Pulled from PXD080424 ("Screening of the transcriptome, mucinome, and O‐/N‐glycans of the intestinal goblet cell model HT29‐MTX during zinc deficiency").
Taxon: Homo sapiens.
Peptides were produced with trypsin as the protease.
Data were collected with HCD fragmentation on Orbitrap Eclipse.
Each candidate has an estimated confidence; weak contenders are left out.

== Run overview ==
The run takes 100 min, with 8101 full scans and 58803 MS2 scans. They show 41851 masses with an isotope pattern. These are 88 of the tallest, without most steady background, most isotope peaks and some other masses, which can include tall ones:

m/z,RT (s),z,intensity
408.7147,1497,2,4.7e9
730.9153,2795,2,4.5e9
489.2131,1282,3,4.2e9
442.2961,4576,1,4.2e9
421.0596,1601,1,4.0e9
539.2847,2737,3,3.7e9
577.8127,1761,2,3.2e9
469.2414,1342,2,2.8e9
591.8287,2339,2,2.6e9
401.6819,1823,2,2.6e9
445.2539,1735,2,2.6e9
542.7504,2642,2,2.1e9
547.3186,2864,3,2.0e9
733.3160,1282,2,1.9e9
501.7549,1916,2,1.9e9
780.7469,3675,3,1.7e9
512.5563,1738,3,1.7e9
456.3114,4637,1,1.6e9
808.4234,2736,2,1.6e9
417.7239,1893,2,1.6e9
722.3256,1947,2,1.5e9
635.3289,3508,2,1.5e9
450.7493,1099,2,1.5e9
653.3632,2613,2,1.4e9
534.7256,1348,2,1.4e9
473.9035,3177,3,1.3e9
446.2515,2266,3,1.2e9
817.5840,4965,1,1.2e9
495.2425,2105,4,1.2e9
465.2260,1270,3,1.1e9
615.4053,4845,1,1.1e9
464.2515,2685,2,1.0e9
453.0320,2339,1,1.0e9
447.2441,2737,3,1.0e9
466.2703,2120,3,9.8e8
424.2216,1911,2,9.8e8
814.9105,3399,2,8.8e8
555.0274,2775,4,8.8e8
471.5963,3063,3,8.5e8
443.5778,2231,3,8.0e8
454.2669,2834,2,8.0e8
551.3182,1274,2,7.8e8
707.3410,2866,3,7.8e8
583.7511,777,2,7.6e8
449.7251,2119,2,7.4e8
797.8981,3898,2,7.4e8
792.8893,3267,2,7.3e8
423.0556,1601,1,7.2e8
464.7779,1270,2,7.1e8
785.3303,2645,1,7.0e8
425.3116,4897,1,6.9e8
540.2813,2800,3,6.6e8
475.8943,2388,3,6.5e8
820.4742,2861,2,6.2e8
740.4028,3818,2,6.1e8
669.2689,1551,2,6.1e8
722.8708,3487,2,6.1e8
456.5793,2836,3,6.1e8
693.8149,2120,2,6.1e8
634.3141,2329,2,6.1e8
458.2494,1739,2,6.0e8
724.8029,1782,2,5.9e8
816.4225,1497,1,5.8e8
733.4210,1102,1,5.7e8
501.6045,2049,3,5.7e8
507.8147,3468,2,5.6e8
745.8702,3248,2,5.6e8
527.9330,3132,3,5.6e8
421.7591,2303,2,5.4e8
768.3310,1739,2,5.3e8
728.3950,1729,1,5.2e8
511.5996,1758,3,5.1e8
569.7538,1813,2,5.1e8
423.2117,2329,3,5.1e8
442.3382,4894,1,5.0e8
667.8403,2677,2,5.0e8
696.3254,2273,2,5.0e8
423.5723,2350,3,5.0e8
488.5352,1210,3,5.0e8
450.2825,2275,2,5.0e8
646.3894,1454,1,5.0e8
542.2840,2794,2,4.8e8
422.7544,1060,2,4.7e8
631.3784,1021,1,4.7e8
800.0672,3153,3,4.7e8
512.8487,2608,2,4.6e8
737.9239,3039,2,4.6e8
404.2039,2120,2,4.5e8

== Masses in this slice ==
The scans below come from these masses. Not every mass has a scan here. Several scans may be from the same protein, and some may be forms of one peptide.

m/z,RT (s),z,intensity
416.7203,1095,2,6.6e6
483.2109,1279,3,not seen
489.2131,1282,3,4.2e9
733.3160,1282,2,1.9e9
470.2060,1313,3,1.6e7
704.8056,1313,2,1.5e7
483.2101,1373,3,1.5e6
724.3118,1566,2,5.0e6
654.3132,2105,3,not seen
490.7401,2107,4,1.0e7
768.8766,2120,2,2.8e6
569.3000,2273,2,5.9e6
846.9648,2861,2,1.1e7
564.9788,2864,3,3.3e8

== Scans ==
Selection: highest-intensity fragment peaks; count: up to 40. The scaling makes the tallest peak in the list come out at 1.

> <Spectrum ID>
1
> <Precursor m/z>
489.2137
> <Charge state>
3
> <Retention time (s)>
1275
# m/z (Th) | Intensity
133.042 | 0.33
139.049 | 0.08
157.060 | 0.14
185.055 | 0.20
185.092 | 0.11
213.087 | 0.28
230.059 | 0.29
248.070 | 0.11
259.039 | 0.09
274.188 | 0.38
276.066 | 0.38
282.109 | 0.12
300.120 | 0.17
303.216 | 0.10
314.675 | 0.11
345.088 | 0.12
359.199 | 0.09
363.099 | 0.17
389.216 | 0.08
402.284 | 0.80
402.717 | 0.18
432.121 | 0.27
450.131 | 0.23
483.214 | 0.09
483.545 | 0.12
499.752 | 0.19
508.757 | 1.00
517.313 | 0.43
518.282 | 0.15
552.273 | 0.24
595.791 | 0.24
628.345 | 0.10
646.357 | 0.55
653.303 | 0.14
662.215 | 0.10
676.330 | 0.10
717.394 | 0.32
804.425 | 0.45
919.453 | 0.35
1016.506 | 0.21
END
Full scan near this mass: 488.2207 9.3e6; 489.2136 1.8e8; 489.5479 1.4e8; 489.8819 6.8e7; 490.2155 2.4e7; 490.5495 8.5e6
Sequences that fit:
1. C(+57.02)DSSPDSAEDVRK, 0.99
Labelled peaks: 133.042 a1+, 185.092 int SP, 213.087 int PD, 248.070 a2+, 276.066 b2+, 282.109 int SPD-H2O, 300.120 int SPD, 303.216 y2+, 314.675 y5-H2O++, 345.088 b3-H2O+, 359.199 y6++, 363.099 b3+, 402.284 y3+, 402.717 y7++, 432.121 b4-H2O+, 450.131 b4+, 483.214 precursor-H2O+++, 483.545 precursor-NH3+++, 499.752 y9-H2O++, 508.757 y9++, 517.313 y4+, 552.273 y10++, 595.791 y11++, 628.345 y5-H2O+, 646.357 y5+, 653.303 y12++, 662.215 b6+, 717.394 y6+, 804.425 y7+, 919.453 y8+, 1016.506 y9+

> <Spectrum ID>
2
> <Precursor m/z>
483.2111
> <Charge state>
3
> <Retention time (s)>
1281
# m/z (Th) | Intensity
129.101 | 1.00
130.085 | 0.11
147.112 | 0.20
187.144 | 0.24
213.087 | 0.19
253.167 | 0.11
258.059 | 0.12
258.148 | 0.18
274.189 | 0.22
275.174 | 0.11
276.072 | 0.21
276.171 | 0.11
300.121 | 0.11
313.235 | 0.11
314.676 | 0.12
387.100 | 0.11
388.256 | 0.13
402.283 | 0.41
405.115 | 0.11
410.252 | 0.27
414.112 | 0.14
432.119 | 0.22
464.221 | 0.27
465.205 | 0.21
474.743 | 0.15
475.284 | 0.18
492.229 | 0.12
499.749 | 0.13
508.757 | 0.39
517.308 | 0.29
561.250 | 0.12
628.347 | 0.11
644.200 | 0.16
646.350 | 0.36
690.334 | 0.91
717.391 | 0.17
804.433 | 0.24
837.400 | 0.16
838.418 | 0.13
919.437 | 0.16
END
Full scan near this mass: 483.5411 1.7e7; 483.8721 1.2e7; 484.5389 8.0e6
Compared with scan 1, this peptide measures about 18.01 Da lighter. The peaks in common include that scan's y3+, y4+, y5+, y6+, y7+, y8+ and y9++. Moved by the same mass: scan 1's b2+ to 258.059, b4+ to 432.119, b6+ to 644.200.
Sequences that fit:
1. C(+57.02)D(-18.01)SSPDSAEDVRK, 0.80
2. C(+57.02)DS(-18.01)SPDSAEDVRK, 0.05
3. C(+57.02)DSS(-18.01)PDSAEDVRK, 0.05
The site of the modification is ambiguous.
Labelled peaks for the first candidate: 129.101 y1-H2O+, 130.085 y1-NH3+, 147.112 y1+, 258.059 b2+, 300.121 int SPD, 314.676 y5-H2O++, 402.283 y3+, 414.112 b4-H2O+, 432.119 b4+, 499.749 y9-H2O++, 508.757 y9++, 517.308 y4+, 628.347 y5-H2O+, 644.200 b6+, 646.350 y5+, 717.391 y6+, 804.433 y7+, 919.437 y8+

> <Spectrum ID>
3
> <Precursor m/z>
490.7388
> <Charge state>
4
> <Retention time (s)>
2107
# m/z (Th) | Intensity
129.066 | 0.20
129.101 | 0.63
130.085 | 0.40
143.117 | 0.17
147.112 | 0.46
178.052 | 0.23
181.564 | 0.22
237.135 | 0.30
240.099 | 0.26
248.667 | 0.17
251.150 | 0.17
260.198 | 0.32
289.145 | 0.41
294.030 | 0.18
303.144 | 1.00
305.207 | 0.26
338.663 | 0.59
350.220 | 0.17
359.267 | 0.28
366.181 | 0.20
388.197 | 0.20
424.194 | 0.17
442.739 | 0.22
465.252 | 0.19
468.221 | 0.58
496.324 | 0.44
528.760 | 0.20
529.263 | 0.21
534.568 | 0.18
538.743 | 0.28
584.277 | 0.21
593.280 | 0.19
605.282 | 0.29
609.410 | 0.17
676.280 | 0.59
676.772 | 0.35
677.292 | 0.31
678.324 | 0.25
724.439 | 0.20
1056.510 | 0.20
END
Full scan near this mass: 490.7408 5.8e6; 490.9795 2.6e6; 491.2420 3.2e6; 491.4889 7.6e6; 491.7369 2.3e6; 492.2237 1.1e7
Sequences that fit:
1. QQT(-18.01)QHAVEGDC(+57.02)DIHVLK, 0.75
2. QQTQHAVE(-18.01)GDC(+57.02)DIHVLK, 0.10
3. anything else, 0.15
The site of the modification is ambiguous.
Labelled peaks for the first candidate: 129.101 y1-H2O+, 130.085 y1-NH3+, 147.112 y1+, 237.135 int HV, 240.099 b2-NH3+, 248.667 y4++, 251.150 int IH, 260.198 y2+, 303.144 b5++, 305.207 y5++, 338.663 b6++, 350.220 int IHV, 359.267 y3+, 366.181 int DIH, 388.197 b7++, 442.739 y7++, 468.221 b4+, 496.324 y4+, 528.760 y9++, 529.263 y9++ 13C, 534.568 b14+++, 538.743 b10++, 584.277 y10-H2O++, 593.280 y10++, 605.282 b5+, 609.410 y5+, 676.280 b12++, 724.439 y6+, 1056.510 y9+

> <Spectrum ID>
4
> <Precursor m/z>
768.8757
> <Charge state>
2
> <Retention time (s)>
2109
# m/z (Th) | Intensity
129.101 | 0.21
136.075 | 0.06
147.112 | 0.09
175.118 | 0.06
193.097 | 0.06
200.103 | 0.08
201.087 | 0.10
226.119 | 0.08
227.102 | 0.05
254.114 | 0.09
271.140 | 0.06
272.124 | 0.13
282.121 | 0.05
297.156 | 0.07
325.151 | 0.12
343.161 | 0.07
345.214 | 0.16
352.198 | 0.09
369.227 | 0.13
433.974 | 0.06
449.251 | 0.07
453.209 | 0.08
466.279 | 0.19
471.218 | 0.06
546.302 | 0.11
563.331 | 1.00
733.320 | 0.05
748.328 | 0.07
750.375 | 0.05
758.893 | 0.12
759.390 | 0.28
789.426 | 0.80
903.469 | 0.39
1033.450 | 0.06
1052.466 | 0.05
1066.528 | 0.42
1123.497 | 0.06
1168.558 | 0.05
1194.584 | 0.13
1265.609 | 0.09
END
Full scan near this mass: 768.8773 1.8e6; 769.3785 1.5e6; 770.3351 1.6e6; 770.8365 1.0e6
Sequences that fit:
1. EAAAQYNPEPPPPR, 0.99
Labelled peaks: 136.075 imm. Y, 175.118 y1+, 200.103 int AQ, 201.087 b2+, 227.102 int PE, 254.114 b3-H2O+, 271.140 int AAQ, 272.124 b3+, 325.151 b4-H2O+, 343.161 b4+, 352.198 y3-NH3+, 369.227 y3+, 449.251 y4-NH3+, 453.209 b5-H2O+, 466.279 y4+, 471.218 b5+, 546.302 y5-NH3+, 563.331 y5+, 748.328 b7+, 789.426 y7+, 903.469 y8+, 1066.528 y9+, 1194.584 y10+, 1265.609 y11+

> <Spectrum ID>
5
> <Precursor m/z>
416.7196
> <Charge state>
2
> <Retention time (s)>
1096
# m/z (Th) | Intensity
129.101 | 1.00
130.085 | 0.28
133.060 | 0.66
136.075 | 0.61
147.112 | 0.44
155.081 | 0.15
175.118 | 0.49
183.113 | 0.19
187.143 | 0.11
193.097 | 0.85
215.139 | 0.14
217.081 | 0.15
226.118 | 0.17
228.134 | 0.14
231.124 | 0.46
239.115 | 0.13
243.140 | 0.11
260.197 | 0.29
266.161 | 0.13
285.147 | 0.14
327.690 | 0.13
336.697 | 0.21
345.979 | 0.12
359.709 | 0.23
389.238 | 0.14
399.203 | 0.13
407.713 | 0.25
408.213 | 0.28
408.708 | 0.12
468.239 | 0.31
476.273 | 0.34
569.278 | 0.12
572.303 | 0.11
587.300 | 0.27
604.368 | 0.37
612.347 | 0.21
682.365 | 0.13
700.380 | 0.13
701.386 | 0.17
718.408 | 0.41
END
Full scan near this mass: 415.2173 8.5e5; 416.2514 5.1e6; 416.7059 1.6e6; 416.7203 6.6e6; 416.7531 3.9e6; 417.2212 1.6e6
Sequences that fit:
1. GYKHTLN, 0.90
Labelled peaks: 133.060 y1+, 136.075 imm. Y, 193.097 a2+, 228.134 y2-H2O+, 285.147 b5-H2O++, 407.713 precursor-H2O++, 408.213 precursor-NH3++, 468.239 b4-H2O+, 569.278 b5-H2O+, 587.300 b5+, 612.347 y5+, 682.365 b6-H2O+, 700.380 b6+

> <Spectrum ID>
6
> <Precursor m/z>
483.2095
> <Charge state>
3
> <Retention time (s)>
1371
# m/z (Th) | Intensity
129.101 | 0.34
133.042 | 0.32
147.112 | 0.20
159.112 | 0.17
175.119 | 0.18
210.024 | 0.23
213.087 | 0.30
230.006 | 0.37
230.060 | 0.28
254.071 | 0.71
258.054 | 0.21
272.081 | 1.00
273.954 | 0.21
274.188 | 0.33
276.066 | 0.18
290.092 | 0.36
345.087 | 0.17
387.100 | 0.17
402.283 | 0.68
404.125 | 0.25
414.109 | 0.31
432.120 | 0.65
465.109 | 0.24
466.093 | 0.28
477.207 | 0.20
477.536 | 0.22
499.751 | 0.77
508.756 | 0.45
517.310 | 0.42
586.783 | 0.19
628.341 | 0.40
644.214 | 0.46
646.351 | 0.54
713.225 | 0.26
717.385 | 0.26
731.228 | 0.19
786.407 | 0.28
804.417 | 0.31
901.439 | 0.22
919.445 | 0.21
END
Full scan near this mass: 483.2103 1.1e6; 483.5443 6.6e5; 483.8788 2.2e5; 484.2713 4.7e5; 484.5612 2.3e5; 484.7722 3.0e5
Sequences that fit:
1. C(+57.02)DSS(-18.01)PDSAEDVRK, 0.35
2. C(+57.02)DS(-18.01)SPDSAEDVRK, 0.30
3. C(+57.02)DSSPD(-18.01)SAEDVRK, 0.10
4. anything else, 0.25
The site of the modification is ambiguous.
Labelled peaks for the first candidate: 129.101 y1-H2O+, 133.042 a1+, 147.112 y1+, 213.087 int PD, 258.054 b2-H2O+, 276.066 b2+, 345.087 b3-H2O+, 402.283 y3+, 404.125 a4+, 414.109 b4-H2O+, 432.120 b4+, 477.207 precursor-H2O+++, 477.536 precursor-NH3+++, 499.751 y9-H2O++, 508.756 y9++, 517.310 y4+, 586.783 y11++, 628.341 y5-H2O+, 646.351 y5+, 713.225 b7-H2O+, 717.385 y6+, 731.228 b7+, 786.407 y7-H2O+, 804.417 y7+, 901.439 y8-H2O+, 919.445 y8+

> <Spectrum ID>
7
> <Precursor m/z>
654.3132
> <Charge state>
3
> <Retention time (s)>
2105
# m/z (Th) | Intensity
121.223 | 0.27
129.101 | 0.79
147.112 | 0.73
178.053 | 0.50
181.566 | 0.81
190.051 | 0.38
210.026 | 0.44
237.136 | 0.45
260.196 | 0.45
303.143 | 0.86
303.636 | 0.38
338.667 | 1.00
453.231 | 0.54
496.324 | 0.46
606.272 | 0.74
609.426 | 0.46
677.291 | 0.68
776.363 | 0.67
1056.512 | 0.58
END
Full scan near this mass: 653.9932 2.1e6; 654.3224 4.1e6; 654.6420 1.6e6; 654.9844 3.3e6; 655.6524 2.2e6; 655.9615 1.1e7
Sequences that fit:
1. Q(-17.03)QTQHAVEGDC(+57.02)DIHVLK, 0.15
2. QQ(-17.03)TQHAVEGDC(+57.02)DIHVLK, 0.15
3. QQTQ(-17.03)HAVEGDC(+57.02)DIHVLK, 0.15
4. anything else, 0.55
The site of the modification is ambiguous.
Labelled peaks for the first candidate: 129.101 y1-H2O+, 147.112 y1+, 260.196 y2+, 303.636 b5++, 496.324 y4+, 606.272 b5+, 677.291 b6+, 776.363 b7+, 1056.512 y9+

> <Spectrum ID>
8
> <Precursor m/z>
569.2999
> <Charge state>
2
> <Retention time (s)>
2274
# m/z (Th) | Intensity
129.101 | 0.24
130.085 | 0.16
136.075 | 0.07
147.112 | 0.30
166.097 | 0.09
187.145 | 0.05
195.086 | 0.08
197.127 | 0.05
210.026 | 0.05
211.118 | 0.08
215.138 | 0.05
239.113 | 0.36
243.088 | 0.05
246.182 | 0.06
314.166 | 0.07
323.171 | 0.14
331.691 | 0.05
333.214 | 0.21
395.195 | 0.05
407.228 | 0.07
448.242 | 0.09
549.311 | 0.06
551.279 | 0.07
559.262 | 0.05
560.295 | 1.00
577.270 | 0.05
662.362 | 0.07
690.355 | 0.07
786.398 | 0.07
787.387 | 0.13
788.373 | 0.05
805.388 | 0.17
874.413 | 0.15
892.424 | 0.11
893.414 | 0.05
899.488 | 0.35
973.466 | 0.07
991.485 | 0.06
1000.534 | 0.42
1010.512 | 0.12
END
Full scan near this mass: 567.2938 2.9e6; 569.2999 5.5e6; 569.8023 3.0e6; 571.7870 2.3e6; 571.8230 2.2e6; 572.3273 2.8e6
Sequences that fit:
1. HTLN(-17.03)QIDSVK, 0.50
2. HTLNQ(-17.03)IDSVK, 0.25
3. anything else, 0.25
The site of the modification is ambiguous.
Labelled peaks for the first candidate: 129.101 y1-H2O+, 130.085 y1-NH3+, 147.112 y1+, 187.145 int TL-CO, 197.127 int TL-H2O, 211.118 a2+, 215.138 int TL, 239.113 b2+, 246.182 y2+, 333.214 y3+, 448.242 y4+, 559.262 b5-H2O+, 560.295 precursor-H2O++, 577.270 b5+, 662.362 a6+, 690.355 b6+, 786.398 y7+, 787.387 b7-H2O+, 788.373 b7-NH3+, 805.388 b7+, 874.413 b8-H2O+, 892.424 b8+, 899.488 y8+, 973.466 b9-H2O+, 991.485 b9+, 1000.534 y9+

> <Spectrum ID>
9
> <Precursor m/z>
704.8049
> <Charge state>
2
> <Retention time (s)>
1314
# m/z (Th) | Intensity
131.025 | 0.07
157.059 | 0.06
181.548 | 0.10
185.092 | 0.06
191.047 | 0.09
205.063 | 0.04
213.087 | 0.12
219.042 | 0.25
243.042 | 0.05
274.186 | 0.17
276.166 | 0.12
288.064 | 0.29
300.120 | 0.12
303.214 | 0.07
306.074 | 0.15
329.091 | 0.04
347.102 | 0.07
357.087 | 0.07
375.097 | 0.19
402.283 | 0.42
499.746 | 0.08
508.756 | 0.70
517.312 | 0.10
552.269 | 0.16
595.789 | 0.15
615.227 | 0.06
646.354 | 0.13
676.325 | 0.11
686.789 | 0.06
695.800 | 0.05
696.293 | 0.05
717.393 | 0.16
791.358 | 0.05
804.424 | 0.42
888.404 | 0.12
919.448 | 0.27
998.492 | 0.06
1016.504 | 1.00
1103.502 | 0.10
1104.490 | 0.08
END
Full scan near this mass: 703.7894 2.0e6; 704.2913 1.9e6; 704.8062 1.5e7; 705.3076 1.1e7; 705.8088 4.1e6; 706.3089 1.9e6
Relative to scan 1, this peptide measures about 57.02 Da lighter. The peaks in common include that scan's y5+, y6+, y7+, y8+, y9+, y9++, y10++ and y11++. Shifted by that mass: scan 1's b2+ to 219.042, b3+ to 306.074.
Sequences that fit:
1. CDSSPDSAEDVRK, 0.99
Labelled peaks: 185.092 int SP, 191.047 a2+, 213.087 int PD, 219.042 b2+, 288.064 b3-H2O+, 300.120 int SPD, 303.214 y2+, 306.074 b3+, 375.097 b4-H2O+, 402.283 y3+, 499.746 y9-H2O++, 508.756 y9++, 517.312 y4+, 552.269 y10++, 595.789 y11++, 615.227 int PDSAED, 646.354 y5+, 695.800 precursor-H2O++, 696.293 precursor-NH3++, 717.393 y6+, 804.424 y7+, 919.448 y8+, 998.492 y9-H2O+, 1016.504 y9+

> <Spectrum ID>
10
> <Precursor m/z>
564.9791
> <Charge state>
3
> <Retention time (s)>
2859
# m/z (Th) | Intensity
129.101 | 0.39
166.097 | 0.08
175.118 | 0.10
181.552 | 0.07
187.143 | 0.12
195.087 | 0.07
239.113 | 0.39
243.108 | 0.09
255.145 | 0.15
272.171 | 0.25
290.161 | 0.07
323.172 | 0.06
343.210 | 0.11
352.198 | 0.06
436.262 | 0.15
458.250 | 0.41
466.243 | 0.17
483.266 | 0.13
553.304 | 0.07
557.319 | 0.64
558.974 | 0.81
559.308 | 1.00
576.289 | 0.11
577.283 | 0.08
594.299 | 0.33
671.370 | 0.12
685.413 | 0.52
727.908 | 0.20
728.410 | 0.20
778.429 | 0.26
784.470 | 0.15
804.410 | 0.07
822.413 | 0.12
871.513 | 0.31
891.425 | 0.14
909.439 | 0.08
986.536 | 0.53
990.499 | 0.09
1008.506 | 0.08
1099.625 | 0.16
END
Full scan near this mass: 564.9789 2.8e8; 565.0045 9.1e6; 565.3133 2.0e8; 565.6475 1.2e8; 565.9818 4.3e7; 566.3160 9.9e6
Sequences that fit:
1. HTLNQIDSVKVWPR, 0.99
Labelled peaks: 175.118 y1+, 239.113 b2+, 243.108 int NQ, 255.145 y2-NH3+, 272.171 y2+, 343.210 y5++, 352.198 b3+, 436.262 y7++, 458.250 y3+, 466.243 b4+, 557.319 y4+, 558.974 precursor-H2O+++, 559.308 precursor-NH3+++, 576.289 b5-H2O+, 594.299 b5+, 671.370 y11++, 685.413 y5+, 727.908 y12++, 728.410 y12++ 13C, 778.429 y13++, 784.470 y6+, 822.413 b7+, 871.513 y7+, 891.425 b8-H2O+, 909.439 b8+, 986.536 y8+, 990.499 b9-H2O+, 1008.506 b9+, 1099.625 y9+

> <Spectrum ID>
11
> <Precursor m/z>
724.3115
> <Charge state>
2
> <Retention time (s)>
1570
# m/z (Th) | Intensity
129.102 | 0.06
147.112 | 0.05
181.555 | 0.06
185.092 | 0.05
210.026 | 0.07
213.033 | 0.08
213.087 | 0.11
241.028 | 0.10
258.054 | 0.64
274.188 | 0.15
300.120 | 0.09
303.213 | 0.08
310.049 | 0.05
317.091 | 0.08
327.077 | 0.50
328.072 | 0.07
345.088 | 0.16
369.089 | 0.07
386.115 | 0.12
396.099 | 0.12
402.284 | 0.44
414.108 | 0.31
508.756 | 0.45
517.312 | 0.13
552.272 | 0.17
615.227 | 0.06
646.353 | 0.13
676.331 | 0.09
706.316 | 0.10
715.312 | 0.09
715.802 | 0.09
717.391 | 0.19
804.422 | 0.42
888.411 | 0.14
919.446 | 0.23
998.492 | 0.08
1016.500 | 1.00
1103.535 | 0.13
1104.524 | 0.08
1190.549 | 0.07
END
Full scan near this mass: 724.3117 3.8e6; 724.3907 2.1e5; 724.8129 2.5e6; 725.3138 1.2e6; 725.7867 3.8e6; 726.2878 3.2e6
Against scan 1, this peptide measures about 18.01 Da lighter. The peaks in common include that scan's y4+, y5+, y6+, y7+, y8+, y9+, y9++ and y10++. Moved by the same mass: that scan's b2+ to 258.054, b3+ to 345.088.
Sequences that fit:
1. C(+57.02)D(-18.01)SSPDSAEDVRK, 0.90
Labelled peaks: 129.102 y1-H2O+, 147.112 y1+, 185.092 int SP, 213.087 int PD, 258.054 b2+, 300.120 int SPD, 303.213 y2+, 317.091 a3+, 327.077 b3-H2O+, 345.088 b3+, 402.284 y3+, 414.108 b4-H2O+, 508.756 y9++, 517.312 y4+, 552.272 y10++, 615.227 int PDSAED, 646.353 y5+, 715.312 precursor-H2O++, 715.802 precursor-NH3++, 717.391 y6+, 804.422 y7+, 919.446 y8+, 998.492 y9-H2O+, 1016.500 y9+, 1103.535 y10+

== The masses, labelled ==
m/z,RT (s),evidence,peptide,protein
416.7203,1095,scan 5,GYKHTLN,"AHSG of Bos taurus, a contaminant"
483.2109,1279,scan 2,C(+57.02)D(-18.01)SSPDSAEDVRK (site uncertain),"AHSG of Bos taurus, a contaminant"
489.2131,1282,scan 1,C(+57.02)DSSPDSAEDVRK,"AHSG of Bos taurus, a contaminant"
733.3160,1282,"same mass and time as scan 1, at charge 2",C(+57.02)DSSPDSAEDVRK,"AHSG of Bos taurus, a contaminant"
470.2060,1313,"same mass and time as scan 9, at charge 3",CDSSPDSAEDVRK,"AHSG of Bos taurus, a contaminant"
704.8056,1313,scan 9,CDSSPDSAEDVRK,"AHSG of Bos taurus, a contaminant"
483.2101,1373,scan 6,C(+57.02)DSS(-18.01)PDSAEDVRK (only a guess),"AHSG of Bos taurus, a contaminant, if the peptide is right"
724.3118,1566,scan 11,C(+57.02)D(-18.01)SSPDSAEDVRK,"AHSG of Bos taurus, a contaminant"
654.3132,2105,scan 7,Q(-17.03)QTQHAVEGDC(+57.02)DIHVLK (only a guess),"AHSG of Bos taurus, a contaminant, if the peptide is right"
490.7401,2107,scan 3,QQT(-18.01)QHAVEGDC(+57.02)DIHVLK (site uncertain),"AHSG of Bos taurus, a contaminant"
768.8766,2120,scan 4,EAAAQYNPEPPPPR,CAPNS1
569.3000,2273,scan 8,HTLN(-17.03)QIDSVK (only a guess),"AHSG of Bos taurus, a contaminant, if the peptide is right"
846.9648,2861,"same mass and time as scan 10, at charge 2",HTLNQIDSVKVWPR,"AHSG of Bos taurus, a contaminant"
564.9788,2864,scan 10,HTLNQIDSVKVWPR,"AHSG of Bos taurus, a contaminant"

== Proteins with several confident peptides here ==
- Scans 1, 2, 3, 5, 9, 10 and 11: 4 peptides of Alpha-2-HS-glycoprotein (AHSG, P12763, Bos taurus), a common contaminant. These scans cover residues 55-71, 104-120 and 132-144 of its 359 residues. Scans 6, 7 and 8 may belong here too.